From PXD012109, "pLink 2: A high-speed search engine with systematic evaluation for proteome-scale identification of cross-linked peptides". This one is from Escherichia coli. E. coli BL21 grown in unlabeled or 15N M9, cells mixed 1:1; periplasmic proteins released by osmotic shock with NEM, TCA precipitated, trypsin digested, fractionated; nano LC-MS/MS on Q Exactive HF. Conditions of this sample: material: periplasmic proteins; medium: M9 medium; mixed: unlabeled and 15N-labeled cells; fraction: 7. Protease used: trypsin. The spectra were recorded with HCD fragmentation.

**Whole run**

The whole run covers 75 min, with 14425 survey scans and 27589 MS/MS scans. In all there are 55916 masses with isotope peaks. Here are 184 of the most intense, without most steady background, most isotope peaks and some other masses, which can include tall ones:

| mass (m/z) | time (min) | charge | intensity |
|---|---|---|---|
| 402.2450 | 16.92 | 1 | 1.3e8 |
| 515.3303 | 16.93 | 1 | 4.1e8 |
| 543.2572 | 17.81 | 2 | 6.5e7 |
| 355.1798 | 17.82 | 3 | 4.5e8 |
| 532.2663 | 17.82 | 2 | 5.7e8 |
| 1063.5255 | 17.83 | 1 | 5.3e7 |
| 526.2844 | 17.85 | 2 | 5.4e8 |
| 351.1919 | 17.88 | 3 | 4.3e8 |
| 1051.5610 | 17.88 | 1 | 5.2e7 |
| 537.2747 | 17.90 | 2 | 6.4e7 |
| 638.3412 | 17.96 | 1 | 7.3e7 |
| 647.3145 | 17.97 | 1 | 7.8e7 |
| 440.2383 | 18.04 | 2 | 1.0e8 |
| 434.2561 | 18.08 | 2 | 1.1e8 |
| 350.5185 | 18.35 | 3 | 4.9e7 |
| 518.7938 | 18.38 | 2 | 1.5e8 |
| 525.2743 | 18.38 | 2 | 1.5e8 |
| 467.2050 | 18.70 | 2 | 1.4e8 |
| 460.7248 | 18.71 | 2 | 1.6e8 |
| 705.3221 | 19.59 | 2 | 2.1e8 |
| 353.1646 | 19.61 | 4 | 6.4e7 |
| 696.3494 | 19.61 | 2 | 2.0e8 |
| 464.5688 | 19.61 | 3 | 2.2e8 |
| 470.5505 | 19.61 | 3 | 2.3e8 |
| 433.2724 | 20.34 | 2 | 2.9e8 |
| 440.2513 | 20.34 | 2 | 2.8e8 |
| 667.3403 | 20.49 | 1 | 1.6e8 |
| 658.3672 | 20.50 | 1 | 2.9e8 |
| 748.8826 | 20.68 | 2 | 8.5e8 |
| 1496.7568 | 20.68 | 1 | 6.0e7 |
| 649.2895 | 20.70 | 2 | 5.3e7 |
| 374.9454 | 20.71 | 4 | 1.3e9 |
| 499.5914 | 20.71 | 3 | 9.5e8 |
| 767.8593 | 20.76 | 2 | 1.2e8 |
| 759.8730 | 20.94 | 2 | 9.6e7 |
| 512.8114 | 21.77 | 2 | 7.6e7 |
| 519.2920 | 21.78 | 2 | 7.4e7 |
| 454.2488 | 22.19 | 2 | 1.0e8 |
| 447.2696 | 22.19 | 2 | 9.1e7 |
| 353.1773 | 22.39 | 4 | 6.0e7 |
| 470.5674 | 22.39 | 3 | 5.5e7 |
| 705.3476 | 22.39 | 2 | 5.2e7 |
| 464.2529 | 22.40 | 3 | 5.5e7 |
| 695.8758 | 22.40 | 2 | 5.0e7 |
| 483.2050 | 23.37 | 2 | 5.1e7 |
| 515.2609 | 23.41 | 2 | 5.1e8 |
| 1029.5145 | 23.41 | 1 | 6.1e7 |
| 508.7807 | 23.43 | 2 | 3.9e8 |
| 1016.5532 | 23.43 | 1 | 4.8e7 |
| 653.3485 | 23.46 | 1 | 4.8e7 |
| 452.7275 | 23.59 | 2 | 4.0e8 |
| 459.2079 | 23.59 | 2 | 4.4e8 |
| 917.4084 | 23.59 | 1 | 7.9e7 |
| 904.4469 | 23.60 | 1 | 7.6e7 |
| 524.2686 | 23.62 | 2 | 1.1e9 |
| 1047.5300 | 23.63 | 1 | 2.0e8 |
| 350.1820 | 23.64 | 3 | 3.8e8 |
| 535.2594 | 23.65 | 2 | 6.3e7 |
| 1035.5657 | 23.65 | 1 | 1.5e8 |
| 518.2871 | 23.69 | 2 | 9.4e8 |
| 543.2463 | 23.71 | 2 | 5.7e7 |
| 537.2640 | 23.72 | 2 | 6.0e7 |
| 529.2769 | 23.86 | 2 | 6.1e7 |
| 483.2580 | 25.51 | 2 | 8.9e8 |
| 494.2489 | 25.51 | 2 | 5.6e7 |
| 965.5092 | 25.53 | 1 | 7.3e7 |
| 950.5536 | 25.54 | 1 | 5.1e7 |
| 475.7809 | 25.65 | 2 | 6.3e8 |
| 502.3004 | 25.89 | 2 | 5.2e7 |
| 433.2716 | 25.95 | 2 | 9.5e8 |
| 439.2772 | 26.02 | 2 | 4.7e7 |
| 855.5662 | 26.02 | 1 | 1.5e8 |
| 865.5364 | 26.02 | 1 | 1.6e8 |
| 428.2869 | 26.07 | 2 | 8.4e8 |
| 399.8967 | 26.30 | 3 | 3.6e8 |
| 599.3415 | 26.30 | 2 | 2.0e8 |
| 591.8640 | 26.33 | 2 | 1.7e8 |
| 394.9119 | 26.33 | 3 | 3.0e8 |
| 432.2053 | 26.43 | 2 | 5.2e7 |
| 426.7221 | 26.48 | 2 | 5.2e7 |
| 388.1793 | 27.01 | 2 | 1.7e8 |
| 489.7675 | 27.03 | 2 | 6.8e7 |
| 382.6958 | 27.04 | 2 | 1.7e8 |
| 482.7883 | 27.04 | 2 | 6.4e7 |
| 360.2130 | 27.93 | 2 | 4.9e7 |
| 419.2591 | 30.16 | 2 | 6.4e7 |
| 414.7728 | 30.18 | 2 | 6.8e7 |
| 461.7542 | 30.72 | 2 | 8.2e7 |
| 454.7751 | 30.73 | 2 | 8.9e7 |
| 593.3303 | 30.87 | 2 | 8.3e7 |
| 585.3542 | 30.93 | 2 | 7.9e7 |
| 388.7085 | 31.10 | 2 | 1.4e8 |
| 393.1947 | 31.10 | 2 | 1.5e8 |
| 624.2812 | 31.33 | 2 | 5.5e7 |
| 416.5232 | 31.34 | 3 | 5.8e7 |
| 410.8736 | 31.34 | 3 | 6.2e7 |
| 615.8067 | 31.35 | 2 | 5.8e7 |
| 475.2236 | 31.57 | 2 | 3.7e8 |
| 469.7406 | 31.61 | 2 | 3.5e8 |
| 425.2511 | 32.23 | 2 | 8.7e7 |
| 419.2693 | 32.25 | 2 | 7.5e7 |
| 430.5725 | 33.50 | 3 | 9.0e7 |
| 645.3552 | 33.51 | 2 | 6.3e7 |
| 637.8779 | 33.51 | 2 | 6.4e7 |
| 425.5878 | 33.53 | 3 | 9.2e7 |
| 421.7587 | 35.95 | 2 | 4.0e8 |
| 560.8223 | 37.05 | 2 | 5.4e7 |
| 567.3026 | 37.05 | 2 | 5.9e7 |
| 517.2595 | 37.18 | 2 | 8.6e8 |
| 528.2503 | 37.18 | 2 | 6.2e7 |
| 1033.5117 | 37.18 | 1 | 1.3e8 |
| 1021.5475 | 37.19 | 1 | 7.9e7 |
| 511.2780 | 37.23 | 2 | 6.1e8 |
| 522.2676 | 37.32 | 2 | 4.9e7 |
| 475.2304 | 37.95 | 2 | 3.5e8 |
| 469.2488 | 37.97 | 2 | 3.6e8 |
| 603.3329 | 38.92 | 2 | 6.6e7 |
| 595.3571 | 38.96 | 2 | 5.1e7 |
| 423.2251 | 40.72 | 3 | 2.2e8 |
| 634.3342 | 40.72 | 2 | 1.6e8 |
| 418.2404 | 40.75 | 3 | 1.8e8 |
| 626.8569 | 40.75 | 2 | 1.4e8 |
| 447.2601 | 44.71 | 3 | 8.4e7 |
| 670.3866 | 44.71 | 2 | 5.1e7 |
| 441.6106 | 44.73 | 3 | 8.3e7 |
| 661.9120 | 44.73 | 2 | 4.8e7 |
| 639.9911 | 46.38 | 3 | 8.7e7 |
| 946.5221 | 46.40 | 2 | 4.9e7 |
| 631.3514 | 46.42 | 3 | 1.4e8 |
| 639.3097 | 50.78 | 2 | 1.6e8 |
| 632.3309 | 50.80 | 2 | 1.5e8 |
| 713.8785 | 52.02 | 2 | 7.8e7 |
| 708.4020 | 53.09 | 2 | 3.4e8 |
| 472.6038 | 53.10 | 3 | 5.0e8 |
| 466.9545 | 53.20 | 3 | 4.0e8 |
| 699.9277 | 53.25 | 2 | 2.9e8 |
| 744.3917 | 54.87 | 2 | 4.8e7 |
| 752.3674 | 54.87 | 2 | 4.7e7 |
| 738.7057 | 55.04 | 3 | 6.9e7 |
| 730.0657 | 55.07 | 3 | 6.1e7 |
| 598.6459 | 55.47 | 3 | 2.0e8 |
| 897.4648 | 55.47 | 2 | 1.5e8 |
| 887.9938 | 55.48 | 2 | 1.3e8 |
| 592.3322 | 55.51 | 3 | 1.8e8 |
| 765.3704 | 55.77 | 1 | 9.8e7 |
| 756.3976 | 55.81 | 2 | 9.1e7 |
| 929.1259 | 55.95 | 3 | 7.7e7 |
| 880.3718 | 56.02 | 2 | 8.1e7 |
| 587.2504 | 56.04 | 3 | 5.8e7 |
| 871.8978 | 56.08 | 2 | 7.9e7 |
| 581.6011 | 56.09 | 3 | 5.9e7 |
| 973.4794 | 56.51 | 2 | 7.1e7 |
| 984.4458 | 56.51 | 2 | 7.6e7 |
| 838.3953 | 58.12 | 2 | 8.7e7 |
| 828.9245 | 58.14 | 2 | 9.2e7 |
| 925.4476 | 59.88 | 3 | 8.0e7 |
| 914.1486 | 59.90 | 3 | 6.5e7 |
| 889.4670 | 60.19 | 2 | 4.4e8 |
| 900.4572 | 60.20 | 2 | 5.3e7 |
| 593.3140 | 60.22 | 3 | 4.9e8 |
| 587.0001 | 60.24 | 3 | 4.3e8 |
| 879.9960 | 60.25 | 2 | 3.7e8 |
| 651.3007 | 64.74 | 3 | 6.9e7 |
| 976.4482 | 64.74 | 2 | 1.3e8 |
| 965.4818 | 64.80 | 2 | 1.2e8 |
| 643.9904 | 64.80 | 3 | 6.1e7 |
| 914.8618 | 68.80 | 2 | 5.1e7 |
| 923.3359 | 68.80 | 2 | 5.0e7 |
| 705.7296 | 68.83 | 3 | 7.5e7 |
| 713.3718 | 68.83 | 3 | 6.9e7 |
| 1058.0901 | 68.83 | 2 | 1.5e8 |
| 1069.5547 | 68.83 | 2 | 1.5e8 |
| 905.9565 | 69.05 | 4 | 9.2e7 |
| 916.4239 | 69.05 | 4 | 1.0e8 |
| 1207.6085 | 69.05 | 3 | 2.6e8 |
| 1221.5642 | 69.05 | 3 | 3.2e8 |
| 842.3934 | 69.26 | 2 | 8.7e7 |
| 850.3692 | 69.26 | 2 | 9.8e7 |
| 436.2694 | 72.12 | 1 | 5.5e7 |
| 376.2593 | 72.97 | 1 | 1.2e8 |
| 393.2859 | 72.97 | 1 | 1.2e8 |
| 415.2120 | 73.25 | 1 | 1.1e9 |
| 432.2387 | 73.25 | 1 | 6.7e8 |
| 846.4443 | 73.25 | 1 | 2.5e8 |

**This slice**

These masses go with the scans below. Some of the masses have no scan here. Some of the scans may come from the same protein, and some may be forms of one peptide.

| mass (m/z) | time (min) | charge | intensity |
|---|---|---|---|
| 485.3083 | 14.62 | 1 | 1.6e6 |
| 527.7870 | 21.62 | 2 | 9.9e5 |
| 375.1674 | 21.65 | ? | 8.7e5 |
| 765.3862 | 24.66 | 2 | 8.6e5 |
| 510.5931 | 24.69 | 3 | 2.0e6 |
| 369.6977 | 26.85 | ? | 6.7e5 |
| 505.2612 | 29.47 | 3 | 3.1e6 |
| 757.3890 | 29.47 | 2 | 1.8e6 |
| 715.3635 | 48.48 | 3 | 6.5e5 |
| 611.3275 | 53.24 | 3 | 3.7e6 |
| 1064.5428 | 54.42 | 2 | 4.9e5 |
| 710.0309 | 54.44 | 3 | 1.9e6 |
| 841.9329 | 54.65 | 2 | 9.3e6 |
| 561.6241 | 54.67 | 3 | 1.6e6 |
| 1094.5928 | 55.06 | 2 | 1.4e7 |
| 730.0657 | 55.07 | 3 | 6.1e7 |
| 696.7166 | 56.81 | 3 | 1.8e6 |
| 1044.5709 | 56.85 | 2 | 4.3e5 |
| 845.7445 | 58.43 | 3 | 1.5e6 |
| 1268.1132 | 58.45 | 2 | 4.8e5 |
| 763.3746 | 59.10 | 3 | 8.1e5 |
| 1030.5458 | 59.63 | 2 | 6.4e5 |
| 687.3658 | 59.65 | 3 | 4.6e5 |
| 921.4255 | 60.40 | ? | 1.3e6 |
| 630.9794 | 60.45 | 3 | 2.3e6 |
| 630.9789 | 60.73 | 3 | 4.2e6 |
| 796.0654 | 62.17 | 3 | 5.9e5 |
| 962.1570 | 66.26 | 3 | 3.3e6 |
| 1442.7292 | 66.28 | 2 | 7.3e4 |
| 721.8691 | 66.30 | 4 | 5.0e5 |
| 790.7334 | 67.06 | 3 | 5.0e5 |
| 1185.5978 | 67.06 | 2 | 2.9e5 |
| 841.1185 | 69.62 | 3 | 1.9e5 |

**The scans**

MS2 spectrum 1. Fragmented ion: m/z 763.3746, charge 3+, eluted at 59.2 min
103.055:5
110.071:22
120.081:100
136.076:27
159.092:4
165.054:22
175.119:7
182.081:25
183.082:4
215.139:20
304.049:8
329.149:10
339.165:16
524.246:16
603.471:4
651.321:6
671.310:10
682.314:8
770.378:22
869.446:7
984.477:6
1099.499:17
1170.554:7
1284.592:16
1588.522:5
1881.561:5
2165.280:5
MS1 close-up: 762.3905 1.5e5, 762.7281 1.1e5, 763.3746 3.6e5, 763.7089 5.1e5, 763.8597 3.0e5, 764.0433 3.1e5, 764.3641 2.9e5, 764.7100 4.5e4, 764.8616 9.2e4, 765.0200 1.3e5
Peak labels:
- y1, 175.12
- y4, 524.25
- y5, 671.31
- y6, 770.38
- y7, 869.45
- y8, 984.48
- y9, 1099.50
- y10, 1170.55
- imm. F, 120.08
Leading candidate: EFKPTRELN[+0.9840]ADDVVFSFDR as its M+2 isotope
Confidence: moderate
Not ruled out: EFKPTRELNADDVVFSFDR as its M+3 isotope (very weak)
Protein: Dipeptide-binding protein (dppA, P23847)

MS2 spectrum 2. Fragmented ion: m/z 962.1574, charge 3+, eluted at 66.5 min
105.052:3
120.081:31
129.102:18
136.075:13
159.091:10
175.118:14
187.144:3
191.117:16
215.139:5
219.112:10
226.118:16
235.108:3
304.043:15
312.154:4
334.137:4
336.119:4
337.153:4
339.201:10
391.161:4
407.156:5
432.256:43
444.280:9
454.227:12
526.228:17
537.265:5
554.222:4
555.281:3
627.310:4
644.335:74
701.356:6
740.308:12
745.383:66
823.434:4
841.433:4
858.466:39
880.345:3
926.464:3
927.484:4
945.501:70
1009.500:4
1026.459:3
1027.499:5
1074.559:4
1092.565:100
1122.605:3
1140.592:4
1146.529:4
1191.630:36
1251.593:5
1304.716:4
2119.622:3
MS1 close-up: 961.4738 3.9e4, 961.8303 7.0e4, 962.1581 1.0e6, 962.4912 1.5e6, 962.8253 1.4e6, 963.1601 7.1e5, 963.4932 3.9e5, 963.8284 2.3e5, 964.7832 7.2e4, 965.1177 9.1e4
Peak labels:
- y1, 175.12
- y4, 432.26
- y6, 644.34
- y7, 745.38
- y8, 858.47
- y9, 945.50
- y10, 1092.57
- y11, 1191.63
- y12, 1304.72
- b2, 219.11
- b3, 334.14
- b4, 391.16
- b5, 554.22
- b6, 740.31
- b9, 1026.46
- b11, 1251.59
- y6-17, 627.31
- y8-17, 841.43
- y9-18, 927.48
- y10-18, 1074.56
- a2, 191.12
- a5, 526.23
- internal-TL-28, 187.14
- internal-TL, 215.14
- internal-PQ, 226.12
- internal-FS, 235.11
- internal-DGY, 336.12
- internal-PQI, 339.20
- internal-PQID, 454.23
- imm. F, 120.08
- imm. Y, 136.08
- imm. W, 159.09
Leading candidate: AFDGYWGTKPQIDTLVFSITPDASVR
Confidence: very strong
Not ruled out: none
Protein: Dipeptide-binding protein (dppA, P23847)

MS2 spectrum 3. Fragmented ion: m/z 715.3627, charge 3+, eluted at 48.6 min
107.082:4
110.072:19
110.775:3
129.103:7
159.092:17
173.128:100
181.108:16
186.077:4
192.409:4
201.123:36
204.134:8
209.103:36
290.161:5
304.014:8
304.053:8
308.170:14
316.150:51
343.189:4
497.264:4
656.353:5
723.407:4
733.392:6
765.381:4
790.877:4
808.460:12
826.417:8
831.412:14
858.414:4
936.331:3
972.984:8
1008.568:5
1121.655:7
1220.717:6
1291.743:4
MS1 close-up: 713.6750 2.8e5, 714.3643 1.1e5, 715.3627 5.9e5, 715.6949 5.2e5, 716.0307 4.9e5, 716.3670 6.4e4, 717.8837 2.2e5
Peak labels:
- y7, 831.41
- y11^2+, 656.35
- y13^2+, 765.38
- y14^2+, 858.41
- b2, 201.12
- b3, 316.15
- a2, 173.13
- imm. W, 159.09
Leading candidate: SIDLWAM[+15.9949]PVQRPYNPNAR
Confidence: moderate
Not ruled out: none
Protein: Dipeptide-binding protein (dppA, P23847), if the peptide is right

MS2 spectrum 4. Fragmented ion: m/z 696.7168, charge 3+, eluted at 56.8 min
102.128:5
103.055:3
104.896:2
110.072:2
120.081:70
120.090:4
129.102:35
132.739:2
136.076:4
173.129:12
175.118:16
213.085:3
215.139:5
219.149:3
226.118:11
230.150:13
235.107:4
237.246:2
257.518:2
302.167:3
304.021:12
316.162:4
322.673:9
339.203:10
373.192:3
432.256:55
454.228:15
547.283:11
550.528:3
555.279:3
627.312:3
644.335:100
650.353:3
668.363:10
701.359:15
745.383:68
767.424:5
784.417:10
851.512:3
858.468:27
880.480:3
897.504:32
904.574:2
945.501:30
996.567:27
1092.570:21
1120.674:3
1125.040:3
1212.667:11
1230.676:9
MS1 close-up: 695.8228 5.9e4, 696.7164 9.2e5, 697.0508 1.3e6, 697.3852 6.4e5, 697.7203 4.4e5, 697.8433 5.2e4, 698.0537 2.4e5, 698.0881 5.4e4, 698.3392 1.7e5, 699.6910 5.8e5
Relative to scan 2, this peptide measures about 796.32 Da lighter. The peaks in common include scan 2's y1, y4, y6, y7, y8, y9 and y10.
Peak labels:
- y1, 175.12
- y4, 432.26
- y5, 547.28
- y6, 644.34
- y6^2+, 322.67
- y7, 745.38
- y7^2+, 373.19
- y8, 858.47
- y9, 945.50
- y10, 1092.57
- b2, 230.15
- b7, 784.42
- b8, 897.50
- b9, 996.57
- b11, 1230.68
- y6-17, 627.31
- b8-17, 880.48
- b11-18, 1212.67
- internal-PD, 213.09
- internal-TL, 215.14
- internal-PQ, 226.12
- internal-FS, 235.11
- internal-PQI, 339.20
- internal-PQID, 454.23
- internal-PQIDT, 555.28
- internal-PQIDTL, 668.36
- imm. F, 120.08
Leading candidate: TKPQIDTLVFSITPDASVR
Confidence: very strong
Not ruled out: none
Protein: Dipeptide-binding protein (dppA, P23847)

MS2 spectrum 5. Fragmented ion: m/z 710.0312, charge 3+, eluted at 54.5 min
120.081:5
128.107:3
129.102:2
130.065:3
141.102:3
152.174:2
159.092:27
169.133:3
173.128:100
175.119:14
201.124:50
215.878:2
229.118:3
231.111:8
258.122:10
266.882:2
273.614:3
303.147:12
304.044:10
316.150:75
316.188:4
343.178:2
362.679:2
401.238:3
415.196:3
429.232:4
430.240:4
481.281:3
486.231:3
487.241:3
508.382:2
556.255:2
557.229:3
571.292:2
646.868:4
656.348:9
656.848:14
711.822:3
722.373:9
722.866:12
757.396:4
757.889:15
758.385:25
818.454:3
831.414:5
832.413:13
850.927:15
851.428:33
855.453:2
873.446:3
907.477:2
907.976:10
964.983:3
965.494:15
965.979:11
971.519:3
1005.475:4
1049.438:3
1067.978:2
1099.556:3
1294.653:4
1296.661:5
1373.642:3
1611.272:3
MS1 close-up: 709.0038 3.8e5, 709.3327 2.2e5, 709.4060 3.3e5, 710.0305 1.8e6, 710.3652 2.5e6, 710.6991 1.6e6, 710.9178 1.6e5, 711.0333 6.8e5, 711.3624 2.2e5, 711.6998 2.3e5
Peak labels:
- y1, 175.12
- y5, 571.29
- y7, 831.41
- y11^2+, 656.35
- y13^2+, 757.40
- b2, 201.12
- b3, 316.15
- b4, 429.23
- y3-17, 343.18
- y11-17, 1294.65
- a2, 173.13
- a4, 401.24
- internal-ID, 229.12
- internal-WA, 258.12
- internal-DLW, 415.20
- internal-DLWA, 486.23
- imm. W, 159.09
- y11^2+ iso1, 656.85
Leading candidate: SIDLWAMPVQRPYNPNAR
Confidence: strong
Not ruled out: none
Protein: Dipeptide-binding protein (dppA, P23847)

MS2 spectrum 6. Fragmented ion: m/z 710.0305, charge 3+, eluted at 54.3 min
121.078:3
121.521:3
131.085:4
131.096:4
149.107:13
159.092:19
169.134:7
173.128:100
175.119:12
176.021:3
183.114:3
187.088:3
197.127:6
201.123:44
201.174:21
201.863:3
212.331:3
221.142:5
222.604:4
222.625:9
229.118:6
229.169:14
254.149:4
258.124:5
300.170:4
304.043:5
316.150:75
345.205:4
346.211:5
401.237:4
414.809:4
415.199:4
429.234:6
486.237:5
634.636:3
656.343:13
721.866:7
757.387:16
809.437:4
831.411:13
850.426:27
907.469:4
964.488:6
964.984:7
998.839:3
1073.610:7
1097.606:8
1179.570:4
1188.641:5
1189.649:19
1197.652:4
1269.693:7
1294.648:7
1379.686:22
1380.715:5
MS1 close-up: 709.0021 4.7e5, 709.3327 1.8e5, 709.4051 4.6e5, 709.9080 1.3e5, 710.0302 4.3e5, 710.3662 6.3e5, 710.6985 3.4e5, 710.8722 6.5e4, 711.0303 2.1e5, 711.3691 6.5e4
The same precursor as scan 5 and at about the same time. Recurring here: that scan's b2, b3, b4, y1, y7, y11^2+ and y13^2+.
Peak labels:
- y1, 175.12
- y7, 831.41
- y11^2+, 656.34
- y12^2+, 721.87
- y13^2+, 757.39
- y14^2+, 850.43
- y16^2+, 964.49
- b2, 201.12
- b3, 316.15
- b4, 429.23
- b2-18, 183.11
- a2, 173.13
- a4, 401.24
- internal-PV-28, 169.13
- internal-PV, 197.13
- internal-ID, 229.12
- internal-WA, 258.12
- internal-LW, 300.17
- internal-DLW, 415.20
- internal-DLWA, 486.24
- imm. W, 159.09
- y16^2+ iso1, 964.98
Leading candidate: SIDLWAMPVQRPYNPNAR
Confidence: strong
Not ruled out: none
Protein: Dipeptide-binding protein (dppA, P23847)

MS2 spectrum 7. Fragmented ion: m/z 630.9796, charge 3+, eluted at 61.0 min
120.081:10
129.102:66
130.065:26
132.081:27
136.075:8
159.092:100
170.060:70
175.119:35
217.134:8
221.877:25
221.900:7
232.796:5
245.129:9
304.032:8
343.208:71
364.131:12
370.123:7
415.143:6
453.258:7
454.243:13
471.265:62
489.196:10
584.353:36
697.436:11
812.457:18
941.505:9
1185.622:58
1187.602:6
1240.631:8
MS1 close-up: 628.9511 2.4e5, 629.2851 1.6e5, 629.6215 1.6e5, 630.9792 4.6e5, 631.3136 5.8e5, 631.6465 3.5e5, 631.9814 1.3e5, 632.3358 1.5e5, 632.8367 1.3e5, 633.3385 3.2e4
Peak labels:
- y1, 175.12
- y3, 343.21
- y4, 471.27
- y5, 584.35
- y6, 697.44
- y7, 812.46
- y8, 941.51
- y10, 1185.62
- b2, 415.14
- y4-18, 453.26
- y4-17, 454.24
- internal-PF-28, 217.13
- internal-PF, 245.13
- internal-PFED, 489.20
- imm. F, 120.08
- imm. Y, 136.08
- imm. W, 159.09
Leading candidate: WC[+125.0477]YKPFEDLIQPAR
Confidence: very strong
Not ruled out: none
Protein: Dipeptide-binding protein (dppA, P23847)

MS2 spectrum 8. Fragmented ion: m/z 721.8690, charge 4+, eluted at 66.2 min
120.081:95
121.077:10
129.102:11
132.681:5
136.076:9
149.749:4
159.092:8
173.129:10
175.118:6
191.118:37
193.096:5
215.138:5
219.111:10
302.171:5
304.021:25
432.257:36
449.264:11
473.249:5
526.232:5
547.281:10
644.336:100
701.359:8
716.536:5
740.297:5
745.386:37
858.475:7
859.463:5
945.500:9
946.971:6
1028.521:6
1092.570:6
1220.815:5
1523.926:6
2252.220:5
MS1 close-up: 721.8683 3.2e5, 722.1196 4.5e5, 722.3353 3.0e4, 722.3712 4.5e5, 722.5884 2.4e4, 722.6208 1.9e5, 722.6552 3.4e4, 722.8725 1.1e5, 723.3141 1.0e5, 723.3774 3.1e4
Same neutral mass as scan 2, at another charge and at about the same time. Shared peaks include scan 2's b6, y1, y4, y6, y7, y8, y9 and y10.
Peak labels:
- y1, 175.12
- y4, 432.26
- y5, 547.28
- y6, 644.34
- y7, 745.39
- y8, 858.48
- y9, 945.50
- y9^2+, 473.25
- y10, 1092.57
- b2, 219.11
- b6, 740.30
- a2, 191.12
- internal-TL, 215.14
- internal-SIT, 302.17
- imm. F, 120.08
- imm. Y, 136.08
- imm. W, 159.09
Leading candidate: AFDGYWGTKPQIDTLVFSITPDASVR
Confidence: strong
Not ruled out: none
Protein: Dipeptide-binding protein (dppA, P23847)

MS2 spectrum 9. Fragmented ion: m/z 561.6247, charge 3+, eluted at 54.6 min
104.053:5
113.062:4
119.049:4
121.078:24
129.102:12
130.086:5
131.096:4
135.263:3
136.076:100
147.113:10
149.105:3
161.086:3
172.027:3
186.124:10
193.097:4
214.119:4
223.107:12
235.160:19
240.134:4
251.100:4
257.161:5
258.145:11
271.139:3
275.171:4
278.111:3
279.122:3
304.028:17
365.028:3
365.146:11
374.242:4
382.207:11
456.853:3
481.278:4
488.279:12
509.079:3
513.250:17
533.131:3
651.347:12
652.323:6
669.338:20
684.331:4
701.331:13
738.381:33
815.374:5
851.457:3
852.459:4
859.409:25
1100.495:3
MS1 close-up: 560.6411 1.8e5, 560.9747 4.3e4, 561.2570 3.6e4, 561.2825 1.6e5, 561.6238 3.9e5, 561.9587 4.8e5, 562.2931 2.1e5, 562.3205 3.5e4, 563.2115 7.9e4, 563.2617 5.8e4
Peak labels:
- y1, 147.11
- y2, 275.17
- y3, 374.24
- y4, 488.28
- y5, 651.35
- y6, 738.38
- y7, 851.46
- b5, 513.25
- b7, 669.34
- y1-18, 129.10
- y1-17, 130.09
- y2-18, 257.16
- y2-17, 258.15
- b7-17, 652.32
- b8-17, 815.37
- internal-NV-28, 186.12
- internal-NV, 214.12
- internal-SY-28, 223.11
- internal-SY, 251.10
- internal-NVG, 271.14
- internal-YN, 278.11
- internal-SYN, 365.15
- internal-PGLN, 382.21
- internal-PGLNV, 481.28
- imm. M, 104.05
- imm. Y, 136.08
Leading candidate: MPGLNVGYLSYNVQK
Confidence: very strong
Not ruled out: none
Protein: Dipeptide-binding protein (dppA, P23847)

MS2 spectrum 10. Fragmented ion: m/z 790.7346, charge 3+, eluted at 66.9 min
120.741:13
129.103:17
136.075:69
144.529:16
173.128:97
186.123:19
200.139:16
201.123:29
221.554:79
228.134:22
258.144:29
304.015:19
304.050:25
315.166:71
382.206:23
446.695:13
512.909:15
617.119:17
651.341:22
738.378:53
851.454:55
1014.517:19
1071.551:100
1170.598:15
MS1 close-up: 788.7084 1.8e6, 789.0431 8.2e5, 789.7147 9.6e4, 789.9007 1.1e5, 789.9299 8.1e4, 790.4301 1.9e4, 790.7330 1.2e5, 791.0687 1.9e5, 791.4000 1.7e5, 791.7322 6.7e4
Against scan 9, the neutral mass is about 687.33 Da heavier. Shared peaks include scan 9's y5, y6 and y7.
Peak labels:
- y5, 651.34
- y6, 738.38
- y7, 851.45
- y8, 1014.52
- y9, 1071.55
- y10, 1170.60
- b2, 201.12
- b3, 315.17
- y1-18, 129.10
- y2-17, 258.14
- a2, 173.13
- internal-IN-28, 200.14
- internal-IN, 228.13
- internal-PGLN, 382.21
- imm. Y, 136.08
Leading candidate: SINLMEMPGLNVGYLSYNVQK
Confidence: strong
Not ruled out: none
Protein: Dipeptide-binding protein (dppA, P23847)

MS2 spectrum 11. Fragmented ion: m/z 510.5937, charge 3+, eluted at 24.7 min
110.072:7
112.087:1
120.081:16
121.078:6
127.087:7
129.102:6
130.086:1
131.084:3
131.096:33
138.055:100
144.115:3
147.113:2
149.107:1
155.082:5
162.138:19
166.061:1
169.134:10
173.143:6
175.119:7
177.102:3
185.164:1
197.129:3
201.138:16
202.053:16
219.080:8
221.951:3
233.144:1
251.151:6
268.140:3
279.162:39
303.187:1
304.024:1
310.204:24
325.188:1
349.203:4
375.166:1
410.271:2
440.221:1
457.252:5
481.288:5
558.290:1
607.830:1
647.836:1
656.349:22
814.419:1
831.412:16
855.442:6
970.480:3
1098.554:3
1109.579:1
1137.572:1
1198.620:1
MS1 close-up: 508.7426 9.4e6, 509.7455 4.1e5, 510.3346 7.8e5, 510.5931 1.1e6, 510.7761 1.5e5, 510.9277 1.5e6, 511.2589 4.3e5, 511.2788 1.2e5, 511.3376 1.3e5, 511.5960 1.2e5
Relative to scan 6, this peptide measures about 598.31 Da lighter. Recurring here: scan 6's y1, y7 and y11^2+.
Peak labels:
- y1, 175.12
- y4, 457.25
- y7, 831.41
- y9^2+, 558.29
- y10^2+, 607.83
- y11^2+, 656.35
- b2, 219.08
- y4-17, 440.22
- y8-17, 970.48
- y9-17, 1098.55
- y11-17^2+, 647.84
- b2-64, 155.08
- imm. R-17, 112.09
Leading candidate: AM[+15.9949]PVQRPYNPNAR
Confidence: very strong
Not ruled out: none
Protein: Dipeptide-binding protein (dppA, P23847)

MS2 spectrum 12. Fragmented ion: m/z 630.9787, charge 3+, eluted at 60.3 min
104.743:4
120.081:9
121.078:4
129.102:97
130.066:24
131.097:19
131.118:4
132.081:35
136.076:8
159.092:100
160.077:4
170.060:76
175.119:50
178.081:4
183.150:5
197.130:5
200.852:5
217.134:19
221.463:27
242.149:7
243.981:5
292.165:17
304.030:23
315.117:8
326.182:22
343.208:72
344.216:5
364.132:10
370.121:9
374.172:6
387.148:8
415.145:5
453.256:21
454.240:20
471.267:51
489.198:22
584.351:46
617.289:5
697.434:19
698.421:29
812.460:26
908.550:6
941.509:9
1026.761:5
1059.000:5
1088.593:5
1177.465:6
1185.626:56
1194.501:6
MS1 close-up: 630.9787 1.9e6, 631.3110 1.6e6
Same precursor as scan 7. The peaks in common include that scan's y1, y3, y4, y5, y6, y7, y8 and y10.
Peak labels:
- y1, 175.12
- y3, 343.21
- y4, 471.27
- y5, 584.35
- y6, 697.43
- y7, 812.46
- y8, 941.51
- y10, 1185.63
- b2, 415.15
- b8, 1194.50
- y3-17, 326.18
- y4-18, 453.26
- y4-17, 454.24
- b8-17, 1177.47
- a2, 387.15
- internal-IQ, 242.15
- internal-YK, 292.17
- internal-PFE, 374.17
- internal-PFED, 489.20
- imm. F, 120.08
- imm. Y, 136.08
- imm. W, 159.09
Leading candidate: WC[+125.0477]YKPFEDLIQPAR
Confidence: very strong
Not ruled out: none
Protein: Dipeptide-binding protein (dppA, P23847)

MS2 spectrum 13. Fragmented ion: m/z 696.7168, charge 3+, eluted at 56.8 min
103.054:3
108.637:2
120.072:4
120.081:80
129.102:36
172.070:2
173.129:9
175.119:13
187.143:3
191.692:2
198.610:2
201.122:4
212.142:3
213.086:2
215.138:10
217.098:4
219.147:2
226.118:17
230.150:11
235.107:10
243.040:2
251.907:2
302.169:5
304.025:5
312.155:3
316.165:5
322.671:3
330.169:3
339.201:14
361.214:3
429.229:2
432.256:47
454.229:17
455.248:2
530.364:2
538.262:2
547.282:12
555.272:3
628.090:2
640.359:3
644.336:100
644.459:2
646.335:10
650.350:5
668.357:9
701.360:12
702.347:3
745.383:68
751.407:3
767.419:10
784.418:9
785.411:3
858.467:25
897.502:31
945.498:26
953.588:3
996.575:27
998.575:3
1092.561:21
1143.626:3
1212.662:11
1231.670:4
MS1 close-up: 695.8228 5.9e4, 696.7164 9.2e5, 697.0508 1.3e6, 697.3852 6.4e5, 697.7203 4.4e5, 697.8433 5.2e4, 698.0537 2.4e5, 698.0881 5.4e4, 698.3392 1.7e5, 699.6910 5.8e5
The same precursor as scan 4 and at about the same time. Shared peaks include that scan's y4, y5, y6, y6^2+, y7, y8, y9 and y10.
Peak labels:
- y1, 175.12
- y4, 432.26
- y5, 547.28
- y6, 644.34
- y6^2+, 322.67
- y7, 745.38
- y8, 858.47
- y9, 945.50
- y10, 1092.56
- b2, 230.15
- b7, 784.42
- b8, 897.50
- b9, 996.58
- b2-18, 212.14
- b11-18, 1212.66
- internal-SI-28, 173.13
- internal-TL-28, 187.14
- internal-SI, 201.12
- internal-PD, 213.09
- internal-TL, 215.14
- internal-FS-18, 217.10
- internal-PQ, 226.12
- internal-FS, 235.11
- internal-SIT, 302.17
- internal-PQI, 339.20
- internal-PQID, 454.23
- internal-PQIDT, 555.27
- internal-PQIDTL, 668.36
- imm. F, 120.08
Leading candidate: TKPQIDTLVFSITPDASVR
Confidence: very strong
Not ruled out: none
Protein: Dipeptide-binding protein (dppA, P23847)

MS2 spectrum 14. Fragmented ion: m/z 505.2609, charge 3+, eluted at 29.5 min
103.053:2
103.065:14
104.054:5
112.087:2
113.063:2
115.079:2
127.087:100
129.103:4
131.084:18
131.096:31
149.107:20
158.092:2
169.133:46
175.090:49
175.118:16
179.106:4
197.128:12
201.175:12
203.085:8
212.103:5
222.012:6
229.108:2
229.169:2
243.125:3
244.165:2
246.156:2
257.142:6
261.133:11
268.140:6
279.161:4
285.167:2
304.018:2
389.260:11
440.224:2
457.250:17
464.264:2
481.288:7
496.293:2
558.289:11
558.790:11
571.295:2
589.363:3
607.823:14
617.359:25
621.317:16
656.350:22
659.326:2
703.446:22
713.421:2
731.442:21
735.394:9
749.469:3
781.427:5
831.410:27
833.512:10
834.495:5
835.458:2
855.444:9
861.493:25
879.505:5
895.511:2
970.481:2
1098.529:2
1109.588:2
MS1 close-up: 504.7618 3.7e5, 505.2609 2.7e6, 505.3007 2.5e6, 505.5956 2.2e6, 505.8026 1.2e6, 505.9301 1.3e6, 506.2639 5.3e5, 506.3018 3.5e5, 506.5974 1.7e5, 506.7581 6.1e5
Relative to scan 11, the neutral mass is about 16.00 Da lighter. Recurring here: scan 11's y1, y4, y7, y9^2+, y10^2+ and y11^2+. Shifted by that mass: that scan's b2 to 203.09.
Peak labels:
- y1, 175.12
- y2, 246.16
- y4, 457.25
- y5, 571.30
- y7, 831.41
- y9^2+, 558.29
- y10^2+, 607.82
- y11^2+, 656.35
- b2, 203.09
- y1-17, 158.09
- y4-17, 440.22
- y8-17, 970.48
- a2, 175.09
- internal-PVQR, 481.29
- imm. M, 104.05
- imm. R-17, 112.09
- y9^2+ iso1, 558.79
Leading candidate: AMPVQRPYNPNAR
Confidence: very strong
Not ruled out: none
Protein: Dipeptide-binding protein (dppA, P23847)

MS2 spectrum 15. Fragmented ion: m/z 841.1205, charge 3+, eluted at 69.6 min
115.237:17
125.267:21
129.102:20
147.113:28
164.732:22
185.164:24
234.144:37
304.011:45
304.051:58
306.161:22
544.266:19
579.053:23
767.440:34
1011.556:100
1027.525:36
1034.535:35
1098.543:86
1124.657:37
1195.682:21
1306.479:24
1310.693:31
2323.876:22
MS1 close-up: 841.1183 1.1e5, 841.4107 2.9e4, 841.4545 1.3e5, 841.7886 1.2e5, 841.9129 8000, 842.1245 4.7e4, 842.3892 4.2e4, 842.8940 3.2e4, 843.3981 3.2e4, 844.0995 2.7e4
Peak labels:
- y1, 147.11
- y2, 234.14
- y9, 1027.53
- y10, 1098.54
- b7, 767.44
- b9, 1011.56
- b10, 1124.66
- b11, 1195.68
- b12, 1310.69
- y1-18, 129.10
- a2, 185.16
Leading candidate: VLTRPEAPFLADLAM[+15.9949]DFASILSK
Confidence: strong
Not ruled out: none
Protein: Dipeptide-binding protein (dppA, P23847)

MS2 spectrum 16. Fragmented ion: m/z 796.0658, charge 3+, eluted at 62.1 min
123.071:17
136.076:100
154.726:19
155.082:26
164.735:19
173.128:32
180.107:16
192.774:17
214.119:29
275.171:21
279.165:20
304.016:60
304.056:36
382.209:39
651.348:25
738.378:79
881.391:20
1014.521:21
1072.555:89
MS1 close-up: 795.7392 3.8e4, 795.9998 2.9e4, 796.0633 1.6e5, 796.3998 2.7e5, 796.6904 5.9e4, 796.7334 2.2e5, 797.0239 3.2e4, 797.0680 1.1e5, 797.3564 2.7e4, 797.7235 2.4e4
Peak labels:
- y2, 275.17
- y5, 651.35
- y6, 738.38
- y8, 1014.52
- a2, 173.13
- internal-PG, 155.08
- internal-NV, 214.12
- internal-PGLN, 382.21
- imm. Y, 136.08
Leading candidate: SINLM[+15.9949]EMPGLNVGYLSYNVQK
Confidence: very weak
Not ruled out: SINLMEM[+15.9949]PGLNVGYLSYNVQK (very weak)
Protein: Dipeptide-binding protein (dppA, P23847), if the peptide is right

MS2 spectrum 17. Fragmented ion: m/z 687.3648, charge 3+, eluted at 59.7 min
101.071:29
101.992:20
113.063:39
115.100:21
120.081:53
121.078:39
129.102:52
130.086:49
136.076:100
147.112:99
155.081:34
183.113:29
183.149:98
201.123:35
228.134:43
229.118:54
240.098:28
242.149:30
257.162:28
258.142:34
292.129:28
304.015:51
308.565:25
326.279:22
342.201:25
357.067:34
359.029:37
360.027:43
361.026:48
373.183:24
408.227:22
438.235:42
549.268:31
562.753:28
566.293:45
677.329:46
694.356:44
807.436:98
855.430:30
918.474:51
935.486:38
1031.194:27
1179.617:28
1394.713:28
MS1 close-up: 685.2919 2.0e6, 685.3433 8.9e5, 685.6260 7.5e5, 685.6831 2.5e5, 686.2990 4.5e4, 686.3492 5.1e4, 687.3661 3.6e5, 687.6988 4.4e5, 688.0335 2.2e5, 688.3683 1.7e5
Peak labels:
- y1, 147.11
- y3, 438.24
- y4, 566.29
- y5, 694.36
- y6, 807.44
- y7, 935.49
- y9, 1179.62
- y12, 1394.71
- b2, 229.12
- b3, 342.20
- y1-18, 129.10
- y1-17, 130.09
- y2-18, 257.16
- y2-17, 258.14
- y4-17, 549.27
- y5-17, 677.33
- y7-17, 918.47
- a2, 201.12
- internal-GP, 155.08
- internal-LN, 228.13
- internal-QL, 242.15
- internal-QY, 292.13
- imm. Q, 101.07
- imm. F, 120.08
- imm. Y, 136.08
Leading candidate: LDLNPIGTGPFQLQQYQK
Confidence: very strong
Not ruled out: none
Protein: Dipeptide-binding protein (dppA, P23847)

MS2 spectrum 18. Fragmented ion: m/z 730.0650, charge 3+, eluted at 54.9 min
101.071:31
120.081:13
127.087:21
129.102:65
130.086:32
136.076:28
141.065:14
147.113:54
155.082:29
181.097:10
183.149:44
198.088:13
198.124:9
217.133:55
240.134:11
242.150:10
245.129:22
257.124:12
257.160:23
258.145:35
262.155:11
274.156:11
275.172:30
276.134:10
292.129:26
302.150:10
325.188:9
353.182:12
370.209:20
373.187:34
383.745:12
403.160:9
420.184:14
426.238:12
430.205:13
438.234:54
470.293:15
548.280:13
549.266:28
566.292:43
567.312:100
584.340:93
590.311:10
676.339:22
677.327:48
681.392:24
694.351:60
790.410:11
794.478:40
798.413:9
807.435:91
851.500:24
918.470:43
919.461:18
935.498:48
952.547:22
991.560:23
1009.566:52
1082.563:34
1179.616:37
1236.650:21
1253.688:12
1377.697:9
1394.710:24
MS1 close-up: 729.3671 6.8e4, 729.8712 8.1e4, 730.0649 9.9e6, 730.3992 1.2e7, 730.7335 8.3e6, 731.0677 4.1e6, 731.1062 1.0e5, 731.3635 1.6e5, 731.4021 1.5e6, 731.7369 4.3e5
Against scan 17, this peptide measures about 128.10 Da heavier. The peaks in common include scan 17's y1, y3, y4, y5, y6, y7, y9 and y12. Shifted by that mass: scan 17's b3 to 470.29 (b4 here).
Peak labels:
- y1, 147.11
- y2, 275.17
- y3, 438.23
- y4, 566.29
- y5, 694.35
- y6, 807.44
- y7, 935.50
- y8, 1082.56
- y9, 1179.62
- y9^2+, 590.31
- y12, 1394.71
- b4, 470.29
- b5, 584.34
- b6, 681.39
- b7, 794.48
- b8, 851.50
- b9, 952.55
- b10, 1009.57
- b12, 1253.69
- y1-18, 129.10
- y1-17, 130.09
- y2-18, 257.16
- y2-17, 258.15
- y4-18, 548.28
- y4-17, 549.27
- y5-17, 677.33
- y6-17, 790.41
- y7-17, 918.47
- b5-17, 567.31
- b10-18, 991.56
- internal-GP-28, 127.09
- internal-GP, 155.08
- internal-PF-28, 217.13
- internal-QL, 242.15
- internal-PF, 245.13
- internal-QQ, 257.12
- internal-FQ, 276.13
- internal-QY, 292.13
- internal-GPF, 302.15
- internal-LNP, 325.19
- internal-QLQ, 370.21
- internal-PFQ, 373.19
- internal-QQY, 420.18
- internal-PIGTG, 426.24
- imm. Q, 101.07
- imm. F, 120.08
- imm. Y, 136.08
Leading candidate: KLDLNPIGTGPFQLQQYQK
Confidence: very strong
Not ruled out: none
Protein: Dipeptide-binding protein (dppA, P23847)

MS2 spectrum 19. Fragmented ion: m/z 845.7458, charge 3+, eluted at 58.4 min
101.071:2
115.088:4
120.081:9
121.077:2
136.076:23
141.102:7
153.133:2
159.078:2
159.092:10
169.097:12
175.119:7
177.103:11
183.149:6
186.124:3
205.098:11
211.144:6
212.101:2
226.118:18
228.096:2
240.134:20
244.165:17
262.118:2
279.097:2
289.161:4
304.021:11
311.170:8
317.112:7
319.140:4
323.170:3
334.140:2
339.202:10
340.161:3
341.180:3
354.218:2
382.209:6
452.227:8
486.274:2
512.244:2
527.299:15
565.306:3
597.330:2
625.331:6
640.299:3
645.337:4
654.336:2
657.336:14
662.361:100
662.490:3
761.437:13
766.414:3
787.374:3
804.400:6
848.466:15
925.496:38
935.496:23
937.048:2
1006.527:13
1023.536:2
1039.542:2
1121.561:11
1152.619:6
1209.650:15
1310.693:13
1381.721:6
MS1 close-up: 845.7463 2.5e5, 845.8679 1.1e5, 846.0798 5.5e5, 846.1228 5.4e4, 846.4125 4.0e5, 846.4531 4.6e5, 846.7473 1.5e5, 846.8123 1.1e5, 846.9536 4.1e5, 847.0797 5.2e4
Peak labels:
- y1, 175.12
- y2, 289.16
- y3, 452.23
- y4, 565.31
- y5, 662.36
- y6, 761.44
- y7, 848.47
- y8, 935.50
- y9, 1006.53
- y10, 1121.56
- b2, 205.10
- b3, 319.14
- b6, 657.34
- b7, 804.40
- y5-17, 645.34
- y5-17^2+, 323.17
- b7-17, 787.37
- a2, 177.10
- internal-GT, 159.08
- internal-PL-28, 183.15
- internal-PL, 211.14
- internal-NP, 212.10
- internal-PQ, 226.12
- internal-FN, 262.12
- internal-YD, 279.10
- internal-PQL, 339.20
- internal-NPQ, 340.16
- internal-PQLF, 486.27
- imm. Q, 101.07
- imm. F, 120.08
- imm. Y, 136.08
Leading candidate: GFNPQLFTSGTTYDASSVPLYNR
Confidence: very strong
Not ruled out: none
Protein: Dipeptide-binding protein (dppA, P23847)

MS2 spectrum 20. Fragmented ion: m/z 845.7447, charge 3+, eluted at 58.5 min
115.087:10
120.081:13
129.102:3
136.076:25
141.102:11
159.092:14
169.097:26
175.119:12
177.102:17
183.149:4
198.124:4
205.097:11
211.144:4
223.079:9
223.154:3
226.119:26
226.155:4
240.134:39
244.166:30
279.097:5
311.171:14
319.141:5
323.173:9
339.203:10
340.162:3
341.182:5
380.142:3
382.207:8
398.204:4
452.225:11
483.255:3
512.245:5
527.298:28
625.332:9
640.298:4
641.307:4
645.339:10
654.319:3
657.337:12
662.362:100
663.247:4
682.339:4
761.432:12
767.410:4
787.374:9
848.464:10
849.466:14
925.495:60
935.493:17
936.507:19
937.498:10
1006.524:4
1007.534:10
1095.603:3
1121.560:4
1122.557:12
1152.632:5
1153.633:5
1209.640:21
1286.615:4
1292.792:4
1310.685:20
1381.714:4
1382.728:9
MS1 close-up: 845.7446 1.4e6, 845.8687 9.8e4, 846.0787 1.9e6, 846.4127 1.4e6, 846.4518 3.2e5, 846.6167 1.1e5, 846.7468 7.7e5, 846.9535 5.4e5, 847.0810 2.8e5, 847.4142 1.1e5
Same precursor as scan 19 and at about the same time. Shared peaks include that scan's y1, y3, y5, y6, y7, y8, y9 and y10.
Peak labels:
- y1, 175.12
- y3, 452.23
- y5, 662.36
- y6, 761.43
- y7, 848.46
- y8, 935.49
- y9, 1006.52
- y10, 1121.56
- b2, 205.10
- b3, 319.14
- b6, 657.34
- y5-17, 645.34
- y5-17^2+, 323.17
- b7-17, 787.37
- a2, 177.10
- internal-PQL, 339.20
- internal-NPQ, 340.16
- imm. F, 120.08
- imm. Y, 136.08
Leading candidate: GFNPQLFTSGTTYDASSVPLYNR
Confidence: very strong
Not ruled out: none
Protein: Dipeptide-binding protein (dppA, P23847)

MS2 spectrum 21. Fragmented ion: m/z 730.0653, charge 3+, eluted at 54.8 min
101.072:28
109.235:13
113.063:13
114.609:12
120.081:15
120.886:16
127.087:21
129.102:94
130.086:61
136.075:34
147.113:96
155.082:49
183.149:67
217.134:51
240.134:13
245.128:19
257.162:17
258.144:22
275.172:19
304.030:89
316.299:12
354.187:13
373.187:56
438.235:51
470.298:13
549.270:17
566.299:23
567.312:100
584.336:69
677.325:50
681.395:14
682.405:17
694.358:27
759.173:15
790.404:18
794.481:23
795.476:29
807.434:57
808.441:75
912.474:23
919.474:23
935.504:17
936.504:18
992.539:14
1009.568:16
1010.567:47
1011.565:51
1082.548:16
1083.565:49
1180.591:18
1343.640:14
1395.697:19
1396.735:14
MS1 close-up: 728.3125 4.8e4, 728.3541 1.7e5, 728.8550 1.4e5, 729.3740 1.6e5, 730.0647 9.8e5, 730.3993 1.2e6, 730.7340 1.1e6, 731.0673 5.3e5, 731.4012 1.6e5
Same precursor as scan 18 and at about the same time. The peaks in common include that scan's y1, y2, y3, y4, y5, y6, y7 and y8.
Peak labels:
- y1, 147.11
- y2, 275.17
- y3, 438.24
- y4, 566.30
- y5, 694.36
- y6, 807.43
- y7, 935.50
- y8, 1082.55
- b4, 470.30
- b5, 584.34
- b6, 681.40
- b7, 794.48
- b10, 1009.57
- y1-18, 129.10
- y1-17, 130.09
- y2-18, 257.16
- y2-17, 258.14
- y4-17, 549.27
- y5-17, 677.33
- y6-17, 790.40
- b5-17, 567.31
- b10-17, 992.54
- internal-GP-28, 127.09
- internal-GP, 155.08
- internal-PF-28, 217.13
- internal-PF, 245.13
- internal-PFQ, 373.19
- imm. Q, 101.07
- imm. F, 120.08
- imm. Y, 136.08
- y7 iso1, 936.50
Leading candidate: KLDLNPIGTGPFQLQQYQK
Confidence: very strong
Not ruled out: none
Protein: Dipeptide-binding protein (dppA, P23847)

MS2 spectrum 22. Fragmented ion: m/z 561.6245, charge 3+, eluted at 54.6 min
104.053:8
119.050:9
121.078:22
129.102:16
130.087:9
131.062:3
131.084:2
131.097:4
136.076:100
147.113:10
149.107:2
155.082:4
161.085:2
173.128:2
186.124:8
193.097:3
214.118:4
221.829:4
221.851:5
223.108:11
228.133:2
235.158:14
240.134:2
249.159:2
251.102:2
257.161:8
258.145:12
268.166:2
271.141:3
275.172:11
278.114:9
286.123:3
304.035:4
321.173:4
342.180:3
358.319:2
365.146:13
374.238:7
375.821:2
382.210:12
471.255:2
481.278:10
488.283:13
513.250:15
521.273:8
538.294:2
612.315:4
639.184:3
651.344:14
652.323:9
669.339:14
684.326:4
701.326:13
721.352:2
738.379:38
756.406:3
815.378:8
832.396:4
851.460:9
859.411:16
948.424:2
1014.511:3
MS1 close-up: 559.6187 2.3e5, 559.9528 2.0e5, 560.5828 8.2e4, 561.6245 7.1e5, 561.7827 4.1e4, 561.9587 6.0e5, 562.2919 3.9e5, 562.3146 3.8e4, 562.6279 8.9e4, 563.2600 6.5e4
The same precursor as scan 9 and at about the same time. The peaks in common include scan 9's b7, y1, y2, y3, y4, y5, y6 and y7.
Peak labels:
- y1, 147.11
- y2, 275.17
- y3, 374.24
- y4, 488.28
- y5, 651.34
- y6, 738.38
- y7, 851.46
- y8, 1014.51
- b3, 286.12
- b5, 513.25
- b6, 612.32
- b7, 669.34
- b8, 832.40
- y1-18, 129.10
- y1-17, 130.09
- y2-18, 257.16
- y2-17, 258.15
- y4-17, 471.26
- y6-17, 721.35
- b7-17, 652.32
- b8-17, 815.38
- internal-PG, 155.08
- internal-NV-28, 186.12
- internal-NV, 214.12
- internal-SY-28, 223.11
- internal-LN, 228.13
- internal-SY, 251.10
- internal-PGL, 268.17
- internal-NVG, 271.14
- internal-YN, 278.11
- internal-SYN, 365.15
- internal-PGLN, 382.21
- internal-PGLNV, 481.28
- imm. M, 104.05
- imm. Y, 136.08
Leading candidate: MPGLNVGYLSYNVQK
Confidence: very strong
Not ruled out: none
Protein: Dipeptide-binding protein (dppA, P23847)

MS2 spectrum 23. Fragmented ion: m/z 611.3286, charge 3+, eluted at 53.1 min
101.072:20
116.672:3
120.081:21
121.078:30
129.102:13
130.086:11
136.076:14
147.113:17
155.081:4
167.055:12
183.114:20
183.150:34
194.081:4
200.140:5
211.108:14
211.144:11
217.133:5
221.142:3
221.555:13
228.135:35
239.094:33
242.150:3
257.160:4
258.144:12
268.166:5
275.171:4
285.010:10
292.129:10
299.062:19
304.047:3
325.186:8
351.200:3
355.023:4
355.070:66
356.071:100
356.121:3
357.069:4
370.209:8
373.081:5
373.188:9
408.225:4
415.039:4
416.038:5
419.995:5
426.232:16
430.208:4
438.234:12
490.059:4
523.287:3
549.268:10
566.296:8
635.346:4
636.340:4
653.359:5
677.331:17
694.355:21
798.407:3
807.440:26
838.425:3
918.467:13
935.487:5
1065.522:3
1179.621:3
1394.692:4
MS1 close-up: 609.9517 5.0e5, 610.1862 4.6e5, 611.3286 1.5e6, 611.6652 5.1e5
Compared with scan 17, this peptide measures about 228.11 Da lighter. Recurring here: that scan's y1, y3, y4, y5, y6, y7, y9 and y12.
Peak labels:
- y1, 147.11
- y2, 275.17
- y3, 438.23
- y4, 566.30
- y5, 694.36
- y6, 807.44
- y7, 935.49
- y9, 1179.62
- y12, 1394.69
- b2, 228.14
- b3, 325.19
- b7, 653.36
- y1-18, 129.10
- y1-17, 130.09
- y2-18, 257.16
- y2-17, 258.14
- y4-17, 549.27
- y5-17, 677.33
- y7-17, 918.47
- y8-17, 1065.52
- b2-17, 211.11
- b7-18, 635.35
- b7-17, 636.34
- a2, 200.14
- internal-PIG, 268.17
- internal-QLQ, 370.21
- internal-PFQ, 373.19
- internal-PIGTG, 426.23
- internal-GPFQ, 430.21
- internal-PIGTGP, 523.29
- imm. Q, 101.07
- imm. F, 120.08
- imm. Y, 136.08
Leading candidate: LNPIGTGPFQLQQYQK
Confidence: very strong
Not ruled out: none
Protein: Dipeptide-binding protein (dppA, P23847)

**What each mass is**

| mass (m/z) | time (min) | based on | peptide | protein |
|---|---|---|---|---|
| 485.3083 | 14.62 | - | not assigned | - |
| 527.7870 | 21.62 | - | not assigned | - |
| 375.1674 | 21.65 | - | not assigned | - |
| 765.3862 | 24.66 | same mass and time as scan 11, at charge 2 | AM[+15.9949]PVQRPYNPNAR | dppA |
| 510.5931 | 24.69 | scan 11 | AM[+15.9949]PVQRPYNPNAR | dppA |
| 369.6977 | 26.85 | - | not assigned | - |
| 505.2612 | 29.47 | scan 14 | AMPVQRPYNPNAR | dppA |
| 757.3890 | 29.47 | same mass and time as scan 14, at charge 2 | AMPVQRPYNPNAR | dppA |
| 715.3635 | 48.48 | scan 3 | SIDLWAM[+15.9949]PVQRPYNPNAR (uncertain) | dppA, if the peptide is right |
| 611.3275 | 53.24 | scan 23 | LNPIGTGPFQLQQYQK | dppA |
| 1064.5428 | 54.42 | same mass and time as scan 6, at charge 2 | SIDLWAMPVQRPYNPNAR | dppA |
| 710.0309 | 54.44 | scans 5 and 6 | SIDLWAMPVQRPYNPNAR | dppA |
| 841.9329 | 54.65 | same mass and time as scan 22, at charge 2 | MPGLNVGYLSYNVQK | dppA |
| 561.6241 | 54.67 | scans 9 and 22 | MPGLNVGYLSYNVQK | dppA |
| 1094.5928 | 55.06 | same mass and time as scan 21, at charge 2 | KLDLNPIGTGPFQLQQYQK | dppA |
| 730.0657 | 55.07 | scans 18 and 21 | KLDLNPIGTGPFQLQQYQK | dppA |
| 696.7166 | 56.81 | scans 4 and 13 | TKPQIDTLVFSITPDASVR | dppA |
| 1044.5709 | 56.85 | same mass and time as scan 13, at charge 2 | TKPQIDTLVFSITPDASVR | dppA |
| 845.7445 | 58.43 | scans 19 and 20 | GFNPQLFTSGTTYDASSVPLYNR | dppA |
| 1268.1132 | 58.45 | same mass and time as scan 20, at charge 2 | GFNPQLFTSGTTYDASSVPLYNR | dppA |
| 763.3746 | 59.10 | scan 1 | EFKPTRELN[+0.9840]ADDVVFSFDR as its M+2 isotope (uncertain) | dppA |
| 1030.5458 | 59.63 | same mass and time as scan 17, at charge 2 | LDLNPIGTGPFQLQQYQK | dppA |
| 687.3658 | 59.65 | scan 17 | LDLNPIGTGPFQLQQYQK | dppA |
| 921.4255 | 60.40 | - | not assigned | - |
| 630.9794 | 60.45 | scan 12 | WC[+125.0477]YKPFEDLIQPAR | dppA |
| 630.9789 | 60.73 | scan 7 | WC[+125.0477]YKPFEDLIQPAR | dppA |
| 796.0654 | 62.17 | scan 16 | SINLM[+15.9949]EMPGLNVGYLSYNVQK (only a guess) | dppA, if the peptide is right |
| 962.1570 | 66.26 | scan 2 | AFDGYWGTKPQIDTLVFSITPDASVR | dppA |
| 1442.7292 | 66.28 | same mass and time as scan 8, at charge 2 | AFDGYWGTKPQIDTLVFSITPDASVR | dppA |
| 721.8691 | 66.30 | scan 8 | AFDGYWGTKPQIDTLVFSITPDASVR | dppA |
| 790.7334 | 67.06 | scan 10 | SINLMEMPGLNVGYLSYNVQK | dppA |
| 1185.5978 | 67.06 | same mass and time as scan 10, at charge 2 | SINLMEMPGLNVGYLSYNVQK | dppA |
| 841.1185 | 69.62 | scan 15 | VLTRPEAPFLADLAM[+15.9949]DFASILSK | dppA |

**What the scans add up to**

- Scans 1, 2, 4, 5, 6, 7, 8, 9, 10, 11, 12, 13, 14, 15, 17, 18, 19, 20, 21, 22 and 23: 13 peptides of Dipeptide-binding protein (dppA, P23847). These scans cover residues 41-63, 106-124, 166-188, 202-220, 228-253, 281-301, 373-390 and 462-475 of its 535 residues. Scans 3 and 16 may belong here too.